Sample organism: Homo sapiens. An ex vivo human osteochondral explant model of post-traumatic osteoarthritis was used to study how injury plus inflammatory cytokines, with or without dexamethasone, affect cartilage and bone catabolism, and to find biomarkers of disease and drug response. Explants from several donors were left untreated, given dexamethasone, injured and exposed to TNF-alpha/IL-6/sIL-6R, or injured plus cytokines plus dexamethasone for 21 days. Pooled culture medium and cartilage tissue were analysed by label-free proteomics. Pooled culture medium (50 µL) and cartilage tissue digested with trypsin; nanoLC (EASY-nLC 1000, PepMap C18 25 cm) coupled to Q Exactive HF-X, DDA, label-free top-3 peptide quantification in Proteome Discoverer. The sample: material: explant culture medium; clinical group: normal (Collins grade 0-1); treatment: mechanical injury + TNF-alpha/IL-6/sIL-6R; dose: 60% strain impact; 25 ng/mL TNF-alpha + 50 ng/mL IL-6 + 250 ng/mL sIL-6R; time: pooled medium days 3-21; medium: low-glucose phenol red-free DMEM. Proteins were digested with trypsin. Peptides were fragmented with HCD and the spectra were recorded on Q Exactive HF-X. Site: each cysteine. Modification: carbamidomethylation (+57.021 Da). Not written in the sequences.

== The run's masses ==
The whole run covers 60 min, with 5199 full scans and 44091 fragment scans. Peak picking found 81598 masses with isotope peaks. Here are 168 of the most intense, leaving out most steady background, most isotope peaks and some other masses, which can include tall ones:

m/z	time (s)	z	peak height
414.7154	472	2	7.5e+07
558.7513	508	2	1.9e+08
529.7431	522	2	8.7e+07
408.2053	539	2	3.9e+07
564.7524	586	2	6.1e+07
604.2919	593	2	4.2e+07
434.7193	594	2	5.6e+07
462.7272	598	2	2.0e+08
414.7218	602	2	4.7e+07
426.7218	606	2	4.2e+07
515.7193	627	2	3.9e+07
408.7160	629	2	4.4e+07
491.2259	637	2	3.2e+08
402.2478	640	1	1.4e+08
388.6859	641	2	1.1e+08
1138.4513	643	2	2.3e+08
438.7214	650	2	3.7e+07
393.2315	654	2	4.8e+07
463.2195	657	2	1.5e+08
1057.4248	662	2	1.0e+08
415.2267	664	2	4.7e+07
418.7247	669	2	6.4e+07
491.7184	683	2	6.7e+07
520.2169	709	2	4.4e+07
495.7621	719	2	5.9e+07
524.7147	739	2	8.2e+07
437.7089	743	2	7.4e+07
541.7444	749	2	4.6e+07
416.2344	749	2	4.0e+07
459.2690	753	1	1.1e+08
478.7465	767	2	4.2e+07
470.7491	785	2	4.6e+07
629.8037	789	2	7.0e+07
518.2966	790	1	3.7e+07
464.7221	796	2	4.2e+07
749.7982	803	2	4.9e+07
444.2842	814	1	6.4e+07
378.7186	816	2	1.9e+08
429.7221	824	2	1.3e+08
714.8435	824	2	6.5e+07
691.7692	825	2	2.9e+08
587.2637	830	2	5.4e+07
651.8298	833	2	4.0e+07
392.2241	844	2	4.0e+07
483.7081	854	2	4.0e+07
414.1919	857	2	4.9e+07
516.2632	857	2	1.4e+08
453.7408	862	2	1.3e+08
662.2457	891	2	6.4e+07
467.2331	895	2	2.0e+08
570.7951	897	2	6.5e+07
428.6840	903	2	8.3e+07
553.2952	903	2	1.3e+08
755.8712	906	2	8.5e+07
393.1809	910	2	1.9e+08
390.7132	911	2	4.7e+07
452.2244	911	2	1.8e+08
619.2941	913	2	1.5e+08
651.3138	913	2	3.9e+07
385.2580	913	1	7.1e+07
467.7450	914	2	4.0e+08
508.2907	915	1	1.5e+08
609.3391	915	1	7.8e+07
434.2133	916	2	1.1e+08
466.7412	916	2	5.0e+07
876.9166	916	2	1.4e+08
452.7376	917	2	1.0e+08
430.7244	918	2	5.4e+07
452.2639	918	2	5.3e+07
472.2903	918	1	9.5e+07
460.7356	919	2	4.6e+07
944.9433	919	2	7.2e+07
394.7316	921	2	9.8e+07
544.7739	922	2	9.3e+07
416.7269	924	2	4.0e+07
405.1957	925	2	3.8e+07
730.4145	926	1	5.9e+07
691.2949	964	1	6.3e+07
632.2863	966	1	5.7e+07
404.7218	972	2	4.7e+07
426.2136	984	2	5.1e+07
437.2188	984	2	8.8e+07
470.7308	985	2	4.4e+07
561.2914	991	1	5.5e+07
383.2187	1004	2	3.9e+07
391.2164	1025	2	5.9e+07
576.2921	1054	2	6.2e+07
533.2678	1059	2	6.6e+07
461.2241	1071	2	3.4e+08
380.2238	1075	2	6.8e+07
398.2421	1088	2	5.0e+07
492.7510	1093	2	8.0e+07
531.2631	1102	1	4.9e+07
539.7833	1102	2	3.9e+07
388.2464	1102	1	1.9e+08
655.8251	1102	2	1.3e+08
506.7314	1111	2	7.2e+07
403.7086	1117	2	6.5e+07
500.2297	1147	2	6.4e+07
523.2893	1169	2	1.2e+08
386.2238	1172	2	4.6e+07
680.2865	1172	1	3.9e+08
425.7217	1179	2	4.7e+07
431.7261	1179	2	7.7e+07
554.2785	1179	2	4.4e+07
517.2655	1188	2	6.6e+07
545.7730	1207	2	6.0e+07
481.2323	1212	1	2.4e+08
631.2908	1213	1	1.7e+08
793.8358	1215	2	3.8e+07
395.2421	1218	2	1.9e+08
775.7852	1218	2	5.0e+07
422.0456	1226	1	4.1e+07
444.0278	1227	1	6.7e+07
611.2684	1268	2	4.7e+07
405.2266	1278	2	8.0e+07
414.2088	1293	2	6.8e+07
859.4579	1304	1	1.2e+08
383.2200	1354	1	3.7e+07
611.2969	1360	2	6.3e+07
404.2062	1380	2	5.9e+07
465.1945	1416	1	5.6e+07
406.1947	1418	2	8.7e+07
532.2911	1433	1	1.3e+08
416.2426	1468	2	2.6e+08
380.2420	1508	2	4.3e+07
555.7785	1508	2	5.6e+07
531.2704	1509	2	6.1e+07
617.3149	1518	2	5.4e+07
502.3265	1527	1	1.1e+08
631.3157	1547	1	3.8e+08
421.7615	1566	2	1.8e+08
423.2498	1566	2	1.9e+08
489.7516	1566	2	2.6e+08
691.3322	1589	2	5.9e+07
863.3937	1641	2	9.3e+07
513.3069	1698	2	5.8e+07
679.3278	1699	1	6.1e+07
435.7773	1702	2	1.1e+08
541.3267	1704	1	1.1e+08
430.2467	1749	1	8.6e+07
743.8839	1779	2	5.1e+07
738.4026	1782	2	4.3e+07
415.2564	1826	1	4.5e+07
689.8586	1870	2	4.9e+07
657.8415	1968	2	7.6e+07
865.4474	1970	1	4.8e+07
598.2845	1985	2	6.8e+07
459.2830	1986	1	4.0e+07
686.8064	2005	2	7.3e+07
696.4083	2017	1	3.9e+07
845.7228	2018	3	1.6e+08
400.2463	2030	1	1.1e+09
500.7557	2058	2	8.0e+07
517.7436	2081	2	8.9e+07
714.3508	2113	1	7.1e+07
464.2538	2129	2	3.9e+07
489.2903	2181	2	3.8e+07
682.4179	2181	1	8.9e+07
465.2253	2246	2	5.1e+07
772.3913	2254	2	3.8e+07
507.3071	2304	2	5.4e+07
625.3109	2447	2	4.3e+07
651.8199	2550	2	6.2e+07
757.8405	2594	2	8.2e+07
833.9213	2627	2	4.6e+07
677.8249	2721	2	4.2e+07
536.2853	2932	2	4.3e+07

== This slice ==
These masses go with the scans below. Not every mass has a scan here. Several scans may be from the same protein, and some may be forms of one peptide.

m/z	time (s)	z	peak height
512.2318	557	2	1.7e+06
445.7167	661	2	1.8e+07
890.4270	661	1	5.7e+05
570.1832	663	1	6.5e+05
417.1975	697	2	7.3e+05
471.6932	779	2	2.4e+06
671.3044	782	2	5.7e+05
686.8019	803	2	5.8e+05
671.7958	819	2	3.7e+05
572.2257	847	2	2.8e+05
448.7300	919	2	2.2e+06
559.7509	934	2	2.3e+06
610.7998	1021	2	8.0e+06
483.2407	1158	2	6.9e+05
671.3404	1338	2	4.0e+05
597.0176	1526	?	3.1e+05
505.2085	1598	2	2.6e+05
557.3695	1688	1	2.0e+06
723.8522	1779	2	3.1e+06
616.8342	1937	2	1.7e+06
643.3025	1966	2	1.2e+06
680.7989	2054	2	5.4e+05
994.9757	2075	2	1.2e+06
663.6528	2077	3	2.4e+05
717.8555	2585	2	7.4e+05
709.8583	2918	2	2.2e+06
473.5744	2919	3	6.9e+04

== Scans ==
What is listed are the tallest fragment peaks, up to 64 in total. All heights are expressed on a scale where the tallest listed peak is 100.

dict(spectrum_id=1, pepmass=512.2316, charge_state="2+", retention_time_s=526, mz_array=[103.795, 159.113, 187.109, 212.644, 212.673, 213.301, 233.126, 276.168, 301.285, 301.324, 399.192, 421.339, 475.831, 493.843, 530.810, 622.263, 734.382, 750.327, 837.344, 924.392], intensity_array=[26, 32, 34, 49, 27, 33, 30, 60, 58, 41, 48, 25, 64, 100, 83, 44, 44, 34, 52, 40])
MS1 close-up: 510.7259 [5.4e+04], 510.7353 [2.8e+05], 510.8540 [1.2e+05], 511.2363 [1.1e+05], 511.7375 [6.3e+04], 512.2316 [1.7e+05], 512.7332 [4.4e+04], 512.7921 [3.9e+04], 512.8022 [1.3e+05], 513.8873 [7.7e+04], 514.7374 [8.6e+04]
Ions assigned:
276.17 y2
622.26 y5
750.33 y6
837.34 y7
924.39 y8
187.11 b2
159.11 a2
Proposed sequence: VSSQCADTR (high)

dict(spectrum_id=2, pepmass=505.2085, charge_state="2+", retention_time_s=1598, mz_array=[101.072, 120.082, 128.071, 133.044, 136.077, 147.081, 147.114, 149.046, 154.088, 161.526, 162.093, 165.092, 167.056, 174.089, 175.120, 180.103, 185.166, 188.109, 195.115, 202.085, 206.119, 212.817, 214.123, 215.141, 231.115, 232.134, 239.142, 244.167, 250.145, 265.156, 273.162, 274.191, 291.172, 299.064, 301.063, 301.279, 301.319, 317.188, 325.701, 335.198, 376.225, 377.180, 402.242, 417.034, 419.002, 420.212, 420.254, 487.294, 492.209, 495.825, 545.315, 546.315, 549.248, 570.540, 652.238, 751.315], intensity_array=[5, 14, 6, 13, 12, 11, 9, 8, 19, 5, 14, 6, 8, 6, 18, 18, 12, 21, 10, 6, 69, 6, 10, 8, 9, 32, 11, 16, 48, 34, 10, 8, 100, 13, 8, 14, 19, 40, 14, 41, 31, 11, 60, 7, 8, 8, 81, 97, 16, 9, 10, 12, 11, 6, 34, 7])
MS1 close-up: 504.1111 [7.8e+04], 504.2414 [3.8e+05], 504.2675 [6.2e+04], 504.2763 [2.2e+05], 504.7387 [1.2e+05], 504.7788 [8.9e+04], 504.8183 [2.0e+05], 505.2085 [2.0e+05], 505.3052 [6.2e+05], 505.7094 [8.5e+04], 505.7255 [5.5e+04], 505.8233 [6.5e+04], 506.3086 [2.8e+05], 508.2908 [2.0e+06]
Ions assigned:
175.12 y1
377.18 y3
492.21 y4
652.24 y5
751.32 y6
231.12 a2
101.07 imm(Q)
120.08 imm(F)
133.04 imm(C(cam))
Proposed sequence: [-17.0265]-QFVCDSDR (fairly high)

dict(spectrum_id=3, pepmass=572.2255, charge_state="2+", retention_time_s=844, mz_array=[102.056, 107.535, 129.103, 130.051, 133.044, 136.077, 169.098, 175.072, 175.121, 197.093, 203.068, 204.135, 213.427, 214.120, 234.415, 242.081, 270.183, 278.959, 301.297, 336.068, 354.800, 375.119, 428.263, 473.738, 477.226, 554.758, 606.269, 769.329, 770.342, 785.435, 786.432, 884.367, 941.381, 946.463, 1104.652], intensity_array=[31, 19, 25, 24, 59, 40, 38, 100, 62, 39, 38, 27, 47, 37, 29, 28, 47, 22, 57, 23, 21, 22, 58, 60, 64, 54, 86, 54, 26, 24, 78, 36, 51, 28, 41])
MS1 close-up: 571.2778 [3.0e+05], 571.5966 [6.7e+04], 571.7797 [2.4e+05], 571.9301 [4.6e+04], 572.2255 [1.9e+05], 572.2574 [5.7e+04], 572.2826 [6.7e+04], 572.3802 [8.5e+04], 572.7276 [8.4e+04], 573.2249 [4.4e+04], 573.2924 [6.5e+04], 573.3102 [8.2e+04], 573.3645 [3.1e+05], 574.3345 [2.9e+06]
Ions assigned:
175.12 y1
477.23 y4
606.27 y5
769.33 y6
884.37 y7
941.38 y8
203.07 b2
375.12 b4
242.08 b3-H2O
175.07 a2
102.06 imm(E)
133.04 imm(C(cam))
136.08 imm(Y)
Proposed sequence: DSGDYECAAR (high)

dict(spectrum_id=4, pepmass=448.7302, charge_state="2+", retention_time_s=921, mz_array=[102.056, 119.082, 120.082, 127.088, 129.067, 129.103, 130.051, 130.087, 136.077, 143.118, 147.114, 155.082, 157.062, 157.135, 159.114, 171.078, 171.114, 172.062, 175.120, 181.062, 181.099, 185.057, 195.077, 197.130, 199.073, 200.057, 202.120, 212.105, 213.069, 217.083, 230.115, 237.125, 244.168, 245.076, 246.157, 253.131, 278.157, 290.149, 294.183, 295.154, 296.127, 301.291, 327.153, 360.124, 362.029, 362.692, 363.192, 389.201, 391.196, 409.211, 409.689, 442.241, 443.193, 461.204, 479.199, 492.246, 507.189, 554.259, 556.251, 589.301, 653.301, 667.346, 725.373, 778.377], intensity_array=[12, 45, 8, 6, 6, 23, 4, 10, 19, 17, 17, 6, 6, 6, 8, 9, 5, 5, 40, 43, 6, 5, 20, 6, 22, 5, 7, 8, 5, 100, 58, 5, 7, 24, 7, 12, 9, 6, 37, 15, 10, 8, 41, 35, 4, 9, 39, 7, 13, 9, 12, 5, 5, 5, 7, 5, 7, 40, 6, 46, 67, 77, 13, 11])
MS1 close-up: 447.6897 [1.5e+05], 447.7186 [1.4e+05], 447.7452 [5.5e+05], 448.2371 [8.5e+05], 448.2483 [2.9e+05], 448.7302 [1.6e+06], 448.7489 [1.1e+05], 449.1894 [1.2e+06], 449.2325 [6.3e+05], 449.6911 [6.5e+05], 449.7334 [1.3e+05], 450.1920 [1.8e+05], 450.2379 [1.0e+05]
Ions assigned:
175.12 y1
290.15 y2
391.20 y3
554.26 y4
667.35 y5
230.12 b2
778.38 y6-NH3
389.20 y6-H2O++
212.11 b2-H2O
589.30 b5-H2O
202.12 a2
136.08 imm(Y)
Proposed sequence: TQLYTDR (high)

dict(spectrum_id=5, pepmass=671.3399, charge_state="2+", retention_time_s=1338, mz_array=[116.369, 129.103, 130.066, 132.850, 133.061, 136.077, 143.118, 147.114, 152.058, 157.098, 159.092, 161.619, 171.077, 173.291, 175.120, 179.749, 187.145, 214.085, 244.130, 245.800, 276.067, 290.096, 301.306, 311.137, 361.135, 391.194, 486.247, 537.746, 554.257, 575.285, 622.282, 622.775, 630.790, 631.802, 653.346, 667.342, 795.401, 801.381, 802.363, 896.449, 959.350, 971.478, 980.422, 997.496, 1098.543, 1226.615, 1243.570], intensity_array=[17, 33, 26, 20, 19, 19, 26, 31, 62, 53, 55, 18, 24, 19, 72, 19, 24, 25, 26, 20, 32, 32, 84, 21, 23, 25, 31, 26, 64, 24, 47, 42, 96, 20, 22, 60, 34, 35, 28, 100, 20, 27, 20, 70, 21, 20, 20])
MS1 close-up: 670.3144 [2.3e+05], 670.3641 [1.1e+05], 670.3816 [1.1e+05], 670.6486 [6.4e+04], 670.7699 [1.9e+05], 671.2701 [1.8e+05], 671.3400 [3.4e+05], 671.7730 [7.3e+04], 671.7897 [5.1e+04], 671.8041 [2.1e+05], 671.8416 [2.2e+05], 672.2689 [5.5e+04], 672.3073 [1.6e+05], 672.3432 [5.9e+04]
Against scan 4, the neutral mass is about 445.22 Da heavier. The peaks in common include that scan's y1, y3, y4 and y5.
Ions assigned:
175.12 y1
391.19 y3
554.26 y4
667.34 y5
795.40 y6
896.45 y7
997.50 y8
1098.54 y9
157.10 b2
244.13 b3
129.10 a2
136.08 imm(Y)
Proposed sequence: VGSTTTQLYTDR (high)

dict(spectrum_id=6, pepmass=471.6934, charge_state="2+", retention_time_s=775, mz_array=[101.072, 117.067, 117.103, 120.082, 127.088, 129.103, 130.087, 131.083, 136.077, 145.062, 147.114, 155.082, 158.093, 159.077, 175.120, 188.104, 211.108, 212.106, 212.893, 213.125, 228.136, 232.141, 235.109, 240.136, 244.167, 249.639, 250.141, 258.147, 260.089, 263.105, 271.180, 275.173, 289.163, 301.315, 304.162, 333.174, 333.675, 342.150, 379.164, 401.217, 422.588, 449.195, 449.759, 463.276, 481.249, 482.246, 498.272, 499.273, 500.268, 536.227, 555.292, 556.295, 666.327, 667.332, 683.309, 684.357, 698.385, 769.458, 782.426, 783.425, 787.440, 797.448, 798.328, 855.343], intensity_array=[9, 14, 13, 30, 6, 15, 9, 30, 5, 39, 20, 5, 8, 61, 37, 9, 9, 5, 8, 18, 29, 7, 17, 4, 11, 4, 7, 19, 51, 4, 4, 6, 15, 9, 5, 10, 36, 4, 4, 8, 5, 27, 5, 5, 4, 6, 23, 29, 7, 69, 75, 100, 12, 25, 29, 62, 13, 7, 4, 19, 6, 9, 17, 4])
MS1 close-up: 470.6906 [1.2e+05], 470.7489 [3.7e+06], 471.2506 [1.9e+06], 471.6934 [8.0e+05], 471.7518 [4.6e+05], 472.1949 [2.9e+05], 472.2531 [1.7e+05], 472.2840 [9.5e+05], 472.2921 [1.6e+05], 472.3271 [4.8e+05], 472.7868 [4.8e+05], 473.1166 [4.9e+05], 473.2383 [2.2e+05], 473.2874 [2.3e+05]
Ions assigned:
175.12 y1
232.14 y2
289.16 y3
449.20 y4
536.23 y5
342.15 y6++
798.33 y7
855.34 y8
145.06 b2
260.09 b3
158.09 y1-NH3
117.07 a2
120.08 imm(F)
Proposed sequence: SGDFSCGGR (high)
Apparently also in the isolation window: SAVQGPPER (2+, m/z 470.75): b2 159.08, b3 258.15, y2 304.16, y3 401.22, y4 498.27, y5 555.29

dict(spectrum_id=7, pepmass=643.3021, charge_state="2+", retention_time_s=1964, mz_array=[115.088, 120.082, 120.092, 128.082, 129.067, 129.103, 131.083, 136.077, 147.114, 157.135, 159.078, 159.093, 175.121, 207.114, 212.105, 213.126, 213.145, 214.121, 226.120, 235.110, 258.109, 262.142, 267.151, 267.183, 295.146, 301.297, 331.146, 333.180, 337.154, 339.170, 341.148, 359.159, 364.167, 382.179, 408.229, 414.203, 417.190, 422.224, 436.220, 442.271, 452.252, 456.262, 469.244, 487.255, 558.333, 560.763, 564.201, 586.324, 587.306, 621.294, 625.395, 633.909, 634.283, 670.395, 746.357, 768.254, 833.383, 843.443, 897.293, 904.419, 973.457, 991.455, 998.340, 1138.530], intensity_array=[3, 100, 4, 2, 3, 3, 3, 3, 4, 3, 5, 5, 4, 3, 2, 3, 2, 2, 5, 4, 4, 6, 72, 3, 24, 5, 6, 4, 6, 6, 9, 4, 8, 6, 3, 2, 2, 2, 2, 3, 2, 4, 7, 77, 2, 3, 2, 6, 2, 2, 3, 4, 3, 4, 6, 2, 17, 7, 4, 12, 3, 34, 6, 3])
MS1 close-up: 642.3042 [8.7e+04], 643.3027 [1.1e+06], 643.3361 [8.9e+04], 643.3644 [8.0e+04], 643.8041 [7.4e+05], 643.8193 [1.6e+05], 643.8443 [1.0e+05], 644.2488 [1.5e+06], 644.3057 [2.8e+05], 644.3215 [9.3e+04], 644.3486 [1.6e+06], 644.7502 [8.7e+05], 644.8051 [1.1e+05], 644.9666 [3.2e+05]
Ions assigned:
147.11 y1
262.14 y2
333.18 y3
487.26 y5
586.32 y6
746.36 y7
833.38 y8
904.42 y9
991.46 y10
1138.53 y11
295.15 b2
382.18 b3
129.10 y1-H2O
469.24 y5-H2O
973.46 y10-H2O
560.76 y11-H2O++
364.17 b3-H2O
267.15 a2
129.07 internal GA
131.08 internal SA-CO
159.08 internal SA
207.11 internal FS-CO
226.12 internal PGA
235.11 internal FS
341.15 internal PGAD
120.08 imm(F)
Proposed sequence: FFSASCVPGADK (high)

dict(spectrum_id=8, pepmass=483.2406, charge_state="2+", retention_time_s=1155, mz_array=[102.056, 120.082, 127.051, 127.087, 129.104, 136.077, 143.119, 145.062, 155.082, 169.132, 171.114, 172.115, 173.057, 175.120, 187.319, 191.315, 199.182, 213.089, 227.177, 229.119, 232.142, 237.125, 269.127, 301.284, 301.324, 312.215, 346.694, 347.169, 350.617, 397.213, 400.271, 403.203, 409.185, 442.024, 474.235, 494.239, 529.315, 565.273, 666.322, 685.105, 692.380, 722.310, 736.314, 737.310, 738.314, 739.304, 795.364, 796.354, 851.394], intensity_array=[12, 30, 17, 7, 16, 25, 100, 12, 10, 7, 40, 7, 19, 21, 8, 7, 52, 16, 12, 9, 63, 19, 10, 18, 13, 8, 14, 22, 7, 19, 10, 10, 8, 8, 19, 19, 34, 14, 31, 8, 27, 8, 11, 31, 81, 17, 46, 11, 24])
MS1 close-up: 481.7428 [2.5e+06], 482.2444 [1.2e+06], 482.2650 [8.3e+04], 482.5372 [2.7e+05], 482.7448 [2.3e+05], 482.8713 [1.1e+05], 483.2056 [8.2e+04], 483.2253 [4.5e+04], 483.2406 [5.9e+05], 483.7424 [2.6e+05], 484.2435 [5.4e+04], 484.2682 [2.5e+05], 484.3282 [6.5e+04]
Ions assigned:
175.12 y1
232.14 y2
347.17 y3
494.24 y4
565.27 y5
666.32 y6
795.36 y7
171.11 b2
143.12 a2
474.24 precursor-H2O++
102.06 imm(E)
120.08 imm(F)
172.12 b2 M+1
Proposed sequence: AVETAFN[+0.9840]GR (high)

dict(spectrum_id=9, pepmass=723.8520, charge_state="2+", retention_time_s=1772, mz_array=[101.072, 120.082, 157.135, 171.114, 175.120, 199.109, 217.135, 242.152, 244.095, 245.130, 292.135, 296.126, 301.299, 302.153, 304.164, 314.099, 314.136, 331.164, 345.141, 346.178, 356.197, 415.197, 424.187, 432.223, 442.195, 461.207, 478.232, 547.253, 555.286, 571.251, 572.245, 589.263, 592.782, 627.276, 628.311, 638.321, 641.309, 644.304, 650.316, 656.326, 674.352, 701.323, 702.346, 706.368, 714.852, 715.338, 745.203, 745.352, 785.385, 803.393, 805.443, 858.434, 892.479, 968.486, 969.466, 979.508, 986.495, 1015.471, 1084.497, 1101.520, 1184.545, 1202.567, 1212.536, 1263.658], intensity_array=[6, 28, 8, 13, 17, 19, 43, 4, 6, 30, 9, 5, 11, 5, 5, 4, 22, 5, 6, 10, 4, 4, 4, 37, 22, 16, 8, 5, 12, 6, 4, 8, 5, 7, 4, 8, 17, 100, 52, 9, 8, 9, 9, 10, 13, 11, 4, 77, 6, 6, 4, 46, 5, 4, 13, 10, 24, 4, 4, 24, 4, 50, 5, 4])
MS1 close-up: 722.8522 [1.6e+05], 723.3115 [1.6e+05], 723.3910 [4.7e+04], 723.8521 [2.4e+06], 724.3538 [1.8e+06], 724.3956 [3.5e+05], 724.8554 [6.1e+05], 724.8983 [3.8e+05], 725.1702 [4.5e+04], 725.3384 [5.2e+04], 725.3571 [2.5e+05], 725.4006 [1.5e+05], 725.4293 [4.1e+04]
Ions assigned:
175.12 y1
304.16 y2
432.22 y3
547.25 y4
644.30 y5
745.35 y6
858.43 y7
986.50 y8
1101.52 y9
1202.57 y10
650.32 y11++
245.13 b2
346.18 b3
461.21 b4
589.26 b5
702.35 b6
803.39 b7
1015.47 b9
415.20 y3-NH3
627.28 y5-NH3
968.49 y8-H2O
969.47 y8-NH3
1084.50 y9-NH3
1184.55 y10-H2O
592.78 y10-H2O++
641.31 y11-H2O++
571.25 b5-H2O
572.25 b5-NH3
785.39 b7-H2O
217.14 a2
674.35 a6
714.85 precursor-H2O++
715.34 precursor-NH3++
171.11 internal PT-CO
199.11 internal PT
244.10 internal DQ
296.13 internal PTD-H2O
314.14 internal PTD
345.14 internal TDQ
442.20 internal PTDQ
656.33 internal PTDQLT
101.07 imm(Q)
120.08 imm(F)
Proposed sequence: FPTDQLTPDQER (high)
Apparently also in the isolation window: AIGGGLSSVGGGSSTIK (2+, m/z 724.40): b3 242.15, b5 356.20, y9 805.44, y10 892.48, y11 979.51, y15 1263.66

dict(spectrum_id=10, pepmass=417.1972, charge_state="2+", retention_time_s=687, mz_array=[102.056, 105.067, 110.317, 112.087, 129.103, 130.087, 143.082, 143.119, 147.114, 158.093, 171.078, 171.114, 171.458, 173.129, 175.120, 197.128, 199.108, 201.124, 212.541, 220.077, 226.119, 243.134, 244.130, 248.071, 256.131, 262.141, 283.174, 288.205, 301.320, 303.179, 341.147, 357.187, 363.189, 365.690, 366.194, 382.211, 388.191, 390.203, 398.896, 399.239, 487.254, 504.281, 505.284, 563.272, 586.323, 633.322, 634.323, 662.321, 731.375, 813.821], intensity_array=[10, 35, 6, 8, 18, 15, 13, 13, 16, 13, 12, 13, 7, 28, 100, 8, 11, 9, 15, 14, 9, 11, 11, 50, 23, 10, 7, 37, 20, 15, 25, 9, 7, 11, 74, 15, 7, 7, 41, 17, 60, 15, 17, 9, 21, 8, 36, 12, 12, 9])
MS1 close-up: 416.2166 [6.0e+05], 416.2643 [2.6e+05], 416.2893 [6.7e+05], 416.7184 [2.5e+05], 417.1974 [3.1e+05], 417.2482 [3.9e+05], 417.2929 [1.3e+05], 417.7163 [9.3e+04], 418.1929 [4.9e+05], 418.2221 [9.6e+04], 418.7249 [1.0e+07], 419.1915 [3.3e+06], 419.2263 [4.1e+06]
Compared with scan 7, this peptide measures about 452.21 Da lighter. Shared peaks include scan 7's y1, y2, y5 and y6.
Ions assigned:
147.11 y1
262.14 y2
390.20 y4
487.25 y5
244.13 y5++
586.32 y6
248.07 b2
129.10 y1-H2O
130.09 y1-NH3
220.08 a2
226.12 internal PGA
341.15 internal PGAD
Proposed sequence: SCVPGADK (high)

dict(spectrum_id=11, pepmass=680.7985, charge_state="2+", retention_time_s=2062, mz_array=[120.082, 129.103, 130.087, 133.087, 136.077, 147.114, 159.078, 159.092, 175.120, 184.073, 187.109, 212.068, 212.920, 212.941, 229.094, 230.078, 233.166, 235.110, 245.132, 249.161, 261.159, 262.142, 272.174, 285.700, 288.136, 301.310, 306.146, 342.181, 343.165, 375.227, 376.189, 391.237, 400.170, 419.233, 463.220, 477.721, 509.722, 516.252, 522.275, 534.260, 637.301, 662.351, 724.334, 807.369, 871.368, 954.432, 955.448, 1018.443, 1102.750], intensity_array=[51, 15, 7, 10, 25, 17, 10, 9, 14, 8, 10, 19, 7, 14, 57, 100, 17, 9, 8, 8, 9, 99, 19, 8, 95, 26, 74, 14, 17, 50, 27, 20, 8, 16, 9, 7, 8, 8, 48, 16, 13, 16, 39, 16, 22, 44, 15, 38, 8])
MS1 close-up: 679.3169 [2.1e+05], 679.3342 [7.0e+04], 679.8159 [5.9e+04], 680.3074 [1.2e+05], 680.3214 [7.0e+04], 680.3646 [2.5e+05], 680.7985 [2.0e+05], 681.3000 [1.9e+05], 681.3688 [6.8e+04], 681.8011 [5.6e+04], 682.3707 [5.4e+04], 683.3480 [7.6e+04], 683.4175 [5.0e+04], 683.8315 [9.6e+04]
Ions assigned:
175.12 y1
272.17 y2
522.28 y4
637.30 y5
724.33 y6
871.37 y7
1018.44 y8
509.72 y8++
230.08 b2
343.17 b3
807.37 y7-CH4SO
477.72 y8-CH4SO++
212.07 b2-H2O
120.08 imm(F)
136.08 imm(Y)
Proposed sequence: N[+0.9840]NIFM[+15.9949]SN[+0.9840]SYPR (low) / NN[+0.9840]IFM[+15.9949]SN[+0.9840]SYPR (low)

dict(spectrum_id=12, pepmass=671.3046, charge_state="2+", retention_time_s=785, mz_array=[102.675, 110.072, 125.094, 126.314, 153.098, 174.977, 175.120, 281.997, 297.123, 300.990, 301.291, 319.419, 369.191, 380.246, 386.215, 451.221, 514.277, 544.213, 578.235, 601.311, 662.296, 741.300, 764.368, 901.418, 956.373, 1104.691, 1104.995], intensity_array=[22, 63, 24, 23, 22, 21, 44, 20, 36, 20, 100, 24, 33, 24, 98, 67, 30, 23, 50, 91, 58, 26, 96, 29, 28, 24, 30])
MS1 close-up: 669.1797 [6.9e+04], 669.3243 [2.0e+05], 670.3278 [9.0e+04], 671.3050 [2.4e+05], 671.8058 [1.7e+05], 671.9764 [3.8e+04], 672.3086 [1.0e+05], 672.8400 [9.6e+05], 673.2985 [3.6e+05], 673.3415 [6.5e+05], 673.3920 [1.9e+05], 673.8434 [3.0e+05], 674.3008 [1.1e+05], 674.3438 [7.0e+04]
Ions assigned:
175.12 y1
386.22 y3
514.28 y4
601.31 y5
764.37 y6
451.22 y7++
297.12 b3
578.24 b6
741.30 b7
369.19 y3-NH3
662.30 precursor-H2O++
110.07 imm(H)
Proposed sequence: [-17.0265]-QGQGSHYSQPNR (high)

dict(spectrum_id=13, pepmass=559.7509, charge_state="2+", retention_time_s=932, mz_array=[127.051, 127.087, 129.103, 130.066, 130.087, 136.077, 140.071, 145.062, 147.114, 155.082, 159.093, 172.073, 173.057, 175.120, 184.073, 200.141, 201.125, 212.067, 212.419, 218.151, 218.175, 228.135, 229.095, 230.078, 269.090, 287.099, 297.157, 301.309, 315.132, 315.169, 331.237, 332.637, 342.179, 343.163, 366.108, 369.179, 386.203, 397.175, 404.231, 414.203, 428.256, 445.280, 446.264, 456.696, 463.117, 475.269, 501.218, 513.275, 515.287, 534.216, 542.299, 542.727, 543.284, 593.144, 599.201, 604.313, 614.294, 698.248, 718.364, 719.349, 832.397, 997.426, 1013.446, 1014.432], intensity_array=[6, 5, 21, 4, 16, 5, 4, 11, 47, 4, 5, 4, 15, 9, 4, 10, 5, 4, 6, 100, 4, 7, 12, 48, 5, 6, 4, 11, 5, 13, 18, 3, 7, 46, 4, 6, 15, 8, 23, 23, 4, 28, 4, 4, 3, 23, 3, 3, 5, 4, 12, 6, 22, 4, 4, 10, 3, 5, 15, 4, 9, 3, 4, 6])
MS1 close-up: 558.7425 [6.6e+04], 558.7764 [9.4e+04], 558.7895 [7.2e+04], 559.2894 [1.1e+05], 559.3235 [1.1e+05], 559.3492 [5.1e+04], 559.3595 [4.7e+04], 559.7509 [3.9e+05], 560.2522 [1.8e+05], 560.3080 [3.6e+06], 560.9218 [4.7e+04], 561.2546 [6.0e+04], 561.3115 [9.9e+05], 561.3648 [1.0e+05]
Ions assigned:
147.11 y1
218.15 y2
404.23 y3
475.27 y4
604.31 y5
832.40 y7
173.06 b2
287.10 b3
129.10 y1-H2O
130.09 y1-NH3
200.14 y2-H2O
201.13 y2-NH3
269.09 b3-H2O
698.25 b7-NH3
145.06 a2
315.13 internal NEA
159.09 imm(W)
Proposed sequence: DGNNNEAWAK (high)

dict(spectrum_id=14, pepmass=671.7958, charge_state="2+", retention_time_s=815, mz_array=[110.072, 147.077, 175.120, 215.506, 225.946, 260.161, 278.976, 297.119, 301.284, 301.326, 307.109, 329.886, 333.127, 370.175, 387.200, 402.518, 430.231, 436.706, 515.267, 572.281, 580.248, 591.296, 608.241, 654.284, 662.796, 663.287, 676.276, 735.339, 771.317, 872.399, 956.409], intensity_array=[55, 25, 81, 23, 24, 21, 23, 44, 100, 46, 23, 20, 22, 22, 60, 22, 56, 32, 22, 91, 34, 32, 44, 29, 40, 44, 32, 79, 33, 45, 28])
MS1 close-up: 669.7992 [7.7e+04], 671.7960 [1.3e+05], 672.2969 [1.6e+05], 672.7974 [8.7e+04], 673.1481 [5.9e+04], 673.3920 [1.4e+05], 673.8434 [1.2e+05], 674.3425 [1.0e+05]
Ions assigned:
175.12 y1
387.20 y3
515.27 y4
572.28 y5
735.34 y6
872.40 y7
436.71 y7++
297.12 b3
608.24 b6
771.32 b7
370.18 y3-NH3
580.25 a6
662.80 precursor-H2O++
663.29 precursor-NH3++
110.07 imm(H)
Proposed sequence: [-17.0265]-QGQSSHYGQPDR (high)

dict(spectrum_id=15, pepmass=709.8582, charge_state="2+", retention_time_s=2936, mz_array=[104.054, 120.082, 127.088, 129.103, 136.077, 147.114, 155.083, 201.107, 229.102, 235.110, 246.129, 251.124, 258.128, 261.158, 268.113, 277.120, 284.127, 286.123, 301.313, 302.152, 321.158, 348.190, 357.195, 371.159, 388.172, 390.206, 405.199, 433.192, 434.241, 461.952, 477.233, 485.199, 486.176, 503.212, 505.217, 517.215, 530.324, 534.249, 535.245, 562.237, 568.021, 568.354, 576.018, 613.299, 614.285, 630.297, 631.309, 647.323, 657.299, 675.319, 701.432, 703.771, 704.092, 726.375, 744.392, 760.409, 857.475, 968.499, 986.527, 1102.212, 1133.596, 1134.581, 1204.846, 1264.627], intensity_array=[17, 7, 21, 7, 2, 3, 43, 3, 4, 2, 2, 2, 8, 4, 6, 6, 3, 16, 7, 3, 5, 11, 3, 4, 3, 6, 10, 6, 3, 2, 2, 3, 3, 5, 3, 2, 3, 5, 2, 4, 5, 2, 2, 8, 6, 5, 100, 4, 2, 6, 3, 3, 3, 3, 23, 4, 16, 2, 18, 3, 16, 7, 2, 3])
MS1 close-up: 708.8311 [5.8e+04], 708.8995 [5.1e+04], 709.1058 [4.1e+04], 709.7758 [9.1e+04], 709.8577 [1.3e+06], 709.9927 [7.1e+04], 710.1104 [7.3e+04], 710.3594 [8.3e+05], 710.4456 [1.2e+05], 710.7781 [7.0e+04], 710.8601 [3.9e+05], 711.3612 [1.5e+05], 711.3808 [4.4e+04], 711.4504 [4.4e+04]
Ions assigned:
147.11 y1
261.16 y2
348.19 y3
477.23 y4
534.25 y5
631.31 y6
744.39 y7
857.48 y8
986.53 y9
1133.60 y10
1264.63 y11
155.08 b2
286.12 b3
433.19 b4
562.24 b5
675.32 b6
129.10 y1-H2O
613.30 y6-H2O
614.29 y6-NH3
726.38 y7-H2O
968.50 y9-H2O
268.11 b3-H2O
127.09 a2
258.13 a3
405.20 a4
647.32 a6
201.11 internal PM-CO
229.10 internal PM
277.12 internal FE
284.13 internal PGE
371.16 internal PGES
390.21 internal FEL
485.20 internal PGESN
505.22 internal PMFE
104.05 imm(M)
120.08 imm(F)
Proposed sequence: GPMFELLPGESNK (high)

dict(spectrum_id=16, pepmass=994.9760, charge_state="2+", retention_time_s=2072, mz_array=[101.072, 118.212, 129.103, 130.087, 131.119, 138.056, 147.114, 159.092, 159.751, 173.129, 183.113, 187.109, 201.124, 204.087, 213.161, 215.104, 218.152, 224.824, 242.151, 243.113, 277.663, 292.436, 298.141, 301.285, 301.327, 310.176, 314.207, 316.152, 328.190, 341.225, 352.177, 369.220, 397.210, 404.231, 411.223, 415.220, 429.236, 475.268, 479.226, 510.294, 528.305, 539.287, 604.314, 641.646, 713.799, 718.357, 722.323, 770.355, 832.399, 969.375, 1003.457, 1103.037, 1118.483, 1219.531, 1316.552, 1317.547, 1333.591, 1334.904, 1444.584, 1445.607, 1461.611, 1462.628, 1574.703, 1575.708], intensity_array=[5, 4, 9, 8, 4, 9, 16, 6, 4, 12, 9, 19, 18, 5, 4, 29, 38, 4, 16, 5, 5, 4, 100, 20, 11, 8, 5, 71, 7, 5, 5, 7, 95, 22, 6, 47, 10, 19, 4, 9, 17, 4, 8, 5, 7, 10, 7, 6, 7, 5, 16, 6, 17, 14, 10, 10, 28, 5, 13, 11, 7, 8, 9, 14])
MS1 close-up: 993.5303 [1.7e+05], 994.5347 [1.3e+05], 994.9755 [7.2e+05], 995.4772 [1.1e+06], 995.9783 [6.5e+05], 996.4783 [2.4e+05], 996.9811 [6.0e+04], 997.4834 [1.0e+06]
Relative to scan 13, the neutral mass is about 870.45 Da heavier. Shared peaks include scan 13's y1, y2, y3, y4, y5 and y7.
Ions assigned:
147.11 y1
218.15 y2
404.23 y3
475.27 y4
604.31 y5
718.36 y6
832.40 y7
1003.46 y9
1118.48 y10
1219.53 y11
1333.59 y12
1574.70 y14
215.10 b2
316.15 b3
415.22 b4
528.31 b5
129.10 y1-H2O
130.09 y1-NH3
201.12 y2-NH3
1316.55 y12-NH3
722.32 y13-H2O++
298.14 b3-H2O
397.21 b4-H2O
510.29 b5-H2O
187.11 a2
213.16 internal VL
242.15 internal LQ
314.21 internal TVL
101.07 imm(Q)
159.09 imm(W)
1317.55 y12-NH3 M+1
1575.71 y14 M+1
Proposed sequence: DVTVLQNTDGNNNEAWAK (high)

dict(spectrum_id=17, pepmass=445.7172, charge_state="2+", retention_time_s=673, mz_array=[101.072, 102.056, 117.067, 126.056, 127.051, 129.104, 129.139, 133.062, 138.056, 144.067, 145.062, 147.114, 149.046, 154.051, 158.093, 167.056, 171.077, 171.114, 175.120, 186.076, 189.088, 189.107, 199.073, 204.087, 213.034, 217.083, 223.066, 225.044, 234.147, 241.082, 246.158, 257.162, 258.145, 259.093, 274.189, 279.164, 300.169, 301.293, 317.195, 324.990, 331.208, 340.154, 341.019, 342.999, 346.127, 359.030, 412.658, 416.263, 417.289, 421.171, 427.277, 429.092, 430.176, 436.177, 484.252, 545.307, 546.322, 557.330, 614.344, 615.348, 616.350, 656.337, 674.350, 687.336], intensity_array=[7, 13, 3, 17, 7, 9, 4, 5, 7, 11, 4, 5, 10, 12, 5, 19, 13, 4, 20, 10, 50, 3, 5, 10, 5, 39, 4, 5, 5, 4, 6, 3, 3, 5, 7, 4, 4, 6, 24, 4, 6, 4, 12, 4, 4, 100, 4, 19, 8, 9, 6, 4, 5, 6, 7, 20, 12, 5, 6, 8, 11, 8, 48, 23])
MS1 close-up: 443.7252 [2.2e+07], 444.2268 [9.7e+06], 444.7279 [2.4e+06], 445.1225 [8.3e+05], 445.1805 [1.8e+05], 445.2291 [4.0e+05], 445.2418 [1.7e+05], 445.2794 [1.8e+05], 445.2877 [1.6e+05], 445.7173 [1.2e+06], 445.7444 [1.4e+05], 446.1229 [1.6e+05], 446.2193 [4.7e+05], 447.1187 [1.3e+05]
Ions assigned:
175.12 y1
246.16 y2
317.20 y3
416.26 y4
545.31 y5
674.35 y6
217.08 b2
346.13 b3
158.09 y1-NH3
300.17 y3-NH3
656.34 y6-H2O
199.07 b2-H2O
189.09 a2
102.06 imm(E)
Proposed sequence: SEEEVAAR (high)

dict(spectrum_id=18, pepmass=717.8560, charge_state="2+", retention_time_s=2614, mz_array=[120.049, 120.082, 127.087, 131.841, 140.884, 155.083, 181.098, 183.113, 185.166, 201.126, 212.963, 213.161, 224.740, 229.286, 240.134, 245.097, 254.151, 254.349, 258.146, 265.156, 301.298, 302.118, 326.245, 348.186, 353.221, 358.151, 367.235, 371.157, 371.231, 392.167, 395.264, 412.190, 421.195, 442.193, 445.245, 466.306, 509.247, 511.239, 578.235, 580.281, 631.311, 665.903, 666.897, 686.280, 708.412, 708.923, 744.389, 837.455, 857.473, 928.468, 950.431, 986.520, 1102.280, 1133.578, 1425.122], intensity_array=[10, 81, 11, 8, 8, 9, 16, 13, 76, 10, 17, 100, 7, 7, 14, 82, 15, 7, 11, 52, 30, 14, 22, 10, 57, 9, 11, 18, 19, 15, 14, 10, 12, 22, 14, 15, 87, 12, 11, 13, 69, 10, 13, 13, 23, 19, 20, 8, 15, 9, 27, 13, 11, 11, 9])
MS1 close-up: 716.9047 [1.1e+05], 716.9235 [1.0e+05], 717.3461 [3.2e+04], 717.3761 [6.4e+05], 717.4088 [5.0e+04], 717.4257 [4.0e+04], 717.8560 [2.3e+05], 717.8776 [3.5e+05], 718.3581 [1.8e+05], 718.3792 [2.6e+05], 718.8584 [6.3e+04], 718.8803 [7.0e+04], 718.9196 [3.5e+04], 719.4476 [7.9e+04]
Against scan 15, the neutral mass is about 16.00 Da heavier. Recurring here: that scan's b2, y3, y6, y7, y8, y9 and y10. Moved by the same mass: scan 15's b3 to 302.12, b5 to 578.24.
Ions assigned:
348.19 y3
631.31 y6
744.39 y7
857.47 y8
986.52 y9
1133.58 y10
155.08 b2
302.12 b3
578.24 b5
837.46 b8-CH4SO
127.09 a2
371.16 internal PGES
392.17 internal PM[+15.9949]F
120.08 imm(F)
Proposed sequence: GPM[+15.9949]FELLPGESNK (high)

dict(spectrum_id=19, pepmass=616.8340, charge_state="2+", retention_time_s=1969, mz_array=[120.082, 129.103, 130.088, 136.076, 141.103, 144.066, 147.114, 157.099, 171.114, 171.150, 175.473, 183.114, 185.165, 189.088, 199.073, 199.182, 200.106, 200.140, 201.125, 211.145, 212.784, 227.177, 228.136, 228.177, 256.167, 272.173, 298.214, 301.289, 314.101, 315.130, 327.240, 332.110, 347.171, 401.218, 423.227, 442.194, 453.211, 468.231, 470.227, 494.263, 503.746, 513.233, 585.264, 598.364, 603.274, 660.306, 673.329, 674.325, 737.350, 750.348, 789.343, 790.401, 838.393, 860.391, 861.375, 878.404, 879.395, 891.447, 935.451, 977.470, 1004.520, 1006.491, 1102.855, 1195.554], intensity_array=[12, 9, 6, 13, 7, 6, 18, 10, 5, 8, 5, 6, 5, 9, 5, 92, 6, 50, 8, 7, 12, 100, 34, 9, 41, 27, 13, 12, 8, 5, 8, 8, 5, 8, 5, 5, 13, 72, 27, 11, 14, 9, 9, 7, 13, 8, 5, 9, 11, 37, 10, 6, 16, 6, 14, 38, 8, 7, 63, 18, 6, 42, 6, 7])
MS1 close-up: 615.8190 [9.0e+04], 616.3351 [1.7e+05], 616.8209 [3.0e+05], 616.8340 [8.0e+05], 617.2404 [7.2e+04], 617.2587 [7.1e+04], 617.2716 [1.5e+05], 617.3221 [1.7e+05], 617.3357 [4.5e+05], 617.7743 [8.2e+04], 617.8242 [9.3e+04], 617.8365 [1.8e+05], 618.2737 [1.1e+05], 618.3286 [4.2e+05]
Ions assigned:
147.11 y1
423.23 y3
494.26 y4
737.35 y6
838.39 y7
935.45 y8
468.23 y8++
1006.49 y9
503.75 y9++
227.18 b2
298.21 b3
129.10 y1-H2O
130.09 y1-NH3
199.18 a2
315.13 internal NEA
442.19 internal PTNE
513.23 internal PTNEA
660.31 internal PTNEAF
120.08 imm(F)
Proposed sequence: LLAPTNEAFEK (high)

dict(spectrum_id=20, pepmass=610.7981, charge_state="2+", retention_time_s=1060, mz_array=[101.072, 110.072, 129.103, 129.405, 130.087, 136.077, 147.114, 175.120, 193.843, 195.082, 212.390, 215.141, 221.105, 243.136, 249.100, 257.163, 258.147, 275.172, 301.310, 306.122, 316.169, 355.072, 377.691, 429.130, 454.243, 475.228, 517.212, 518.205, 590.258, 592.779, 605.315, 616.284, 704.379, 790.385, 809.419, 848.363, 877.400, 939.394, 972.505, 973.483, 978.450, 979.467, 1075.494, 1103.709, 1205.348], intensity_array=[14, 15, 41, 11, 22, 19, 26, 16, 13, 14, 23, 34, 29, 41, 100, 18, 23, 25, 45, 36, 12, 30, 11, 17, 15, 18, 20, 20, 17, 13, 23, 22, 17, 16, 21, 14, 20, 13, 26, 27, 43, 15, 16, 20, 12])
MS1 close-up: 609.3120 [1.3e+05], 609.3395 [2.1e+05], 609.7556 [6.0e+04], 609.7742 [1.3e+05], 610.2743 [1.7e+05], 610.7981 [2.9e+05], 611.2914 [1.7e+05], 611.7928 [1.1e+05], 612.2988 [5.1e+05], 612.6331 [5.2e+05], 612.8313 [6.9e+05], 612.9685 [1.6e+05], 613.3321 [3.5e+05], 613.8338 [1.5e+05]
Ions assigned:
147.11 y1
275.17 y2
605.32 y5
704.38 y6
972.51 y9
249.10 b2
306.12 b3
517.21 b5
616.28 b6
129.10 y1-H2O
130.09 y1-NH3
257.16 y2-H2O
258.15 y2-NH3
221.11 a2
101.07 imm(Q)
110.07 imm(H)
Proposed sequence: Q[-17.0265]HGPNVCAVQK (medium)

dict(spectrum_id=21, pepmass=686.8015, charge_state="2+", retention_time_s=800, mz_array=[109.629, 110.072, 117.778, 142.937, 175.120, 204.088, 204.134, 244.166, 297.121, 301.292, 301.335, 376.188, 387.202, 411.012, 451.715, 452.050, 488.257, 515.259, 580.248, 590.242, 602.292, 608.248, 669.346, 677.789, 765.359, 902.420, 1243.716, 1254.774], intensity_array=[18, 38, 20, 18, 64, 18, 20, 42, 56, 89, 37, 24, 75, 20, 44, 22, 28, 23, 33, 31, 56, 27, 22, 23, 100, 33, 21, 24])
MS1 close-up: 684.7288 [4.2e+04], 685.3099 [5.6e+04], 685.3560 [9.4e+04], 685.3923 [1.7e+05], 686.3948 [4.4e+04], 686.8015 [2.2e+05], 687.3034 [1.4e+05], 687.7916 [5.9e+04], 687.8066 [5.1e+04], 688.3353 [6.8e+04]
Ions assigned:
175.12 y1
387.20 y3
515.26 y4
602.29 y5
765.36 y6
902.42 y7
451.72 y7++
297.12 b3
608.25 b6
590.24 b6-H2O
580.25 a6
110.07 imm(H)
Proposed sequence: [-17.0265]-QGQSSHYSQPDR (high)

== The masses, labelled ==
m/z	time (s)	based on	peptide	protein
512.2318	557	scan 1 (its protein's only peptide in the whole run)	VSSQCADTR	VWF (rests on one peptide)
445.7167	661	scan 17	SEEEVAAR	LTF
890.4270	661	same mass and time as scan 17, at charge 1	SEEEVAAR	LTF
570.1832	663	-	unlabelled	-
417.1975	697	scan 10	SCVPGADK	LTF
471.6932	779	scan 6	SGDFSCGGR	LDLR
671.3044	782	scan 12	[-17.0265]-QGQGSHYSQPNR	RPTN
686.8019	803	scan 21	[-17.0265]-QGQSSHYSQPDR	RPTN
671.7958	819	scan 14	[-17.0265]-QGQSSHYGQPDR	RPTN
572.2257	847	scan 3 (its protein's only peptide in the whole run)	DSGDYECAAR	PDGFRA (rests on one peptide)
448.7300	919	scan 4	TQLYTDR	TGFBI
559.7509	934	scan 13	DGNNNEAWAK	LTF
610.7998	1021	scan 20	Q[-17.0265]HGPNVCAVQK (uncertain)	TGFBI, if the peptide is right
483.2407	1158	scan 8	AVETAFN[+0.9840]GR	EMILIN1
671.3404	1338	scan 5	VGSTTTQLYTDR	TGFBI
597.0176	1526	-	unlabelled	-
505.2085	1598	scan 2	[-17.0265]-QFVCDSDR	LDLR
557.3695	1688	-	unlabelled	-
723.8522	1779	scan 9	FPTDQLTPDQER	MPO
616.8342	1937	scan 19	LLAPTNEAFEK	TGFBI
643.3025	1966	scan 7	FFSASCVPGADK	LTF
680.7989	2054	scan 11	N[+0.9840]NIFM[+15.9949]SN[+0.9840]SYPR (site uncertain)	MPO
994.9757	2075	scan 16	DVTVLQNTDGNNNEAWAK	LTF
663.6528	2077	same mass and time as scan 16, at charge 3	DVTVLQNTDGNNNEAWAK	LTF
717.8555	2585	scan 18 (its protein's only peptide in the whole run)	GPM[+15.9949]FELLPGESNK	SRGN (rests on one peptide)
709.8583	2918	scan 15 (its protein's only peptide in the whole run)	GPMFELLPGESNK	SRGN (rests on one peptide)
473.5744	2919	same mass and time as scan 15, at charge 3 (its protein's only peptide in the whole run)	GPMFELLPGESNK	SRGN (rests on one peptide)

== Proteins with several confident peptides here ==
- Scans 2 and 6: 2 peptides of Low-density lipoprotein receptor (LDLR, P01130). These scans cover residues 70-78 and 125-132 of its 860 residues.
- Scans 4, 5 and 19: 3 peptides of Transforming growth factor-beta-induced protein ig-h3 (TGFBI, Q15582). These scans cover residues 113-124 and 277-287 of its 683 residues. Scan 20 may belong here too.
- Scans 7, 10, 13, 16 and 17: 5 peptides of Lactotransferrin (LTF, P02788). These scans cover residues 171-182, 353-360 and 566-583 of its 710 residues.
- Scans 9 and 11: 2 peptides of Myeloperoxidase (MPO, P05164). These scans cover residues 237-248 and 715-725 of its 745 residues.
- Scans 12, 14 and 21: 3 peptides of Repetin (RPTN, Q6XPR3). These scans cover residues 325-336, 361-372 and 433-444 of its 784 residues.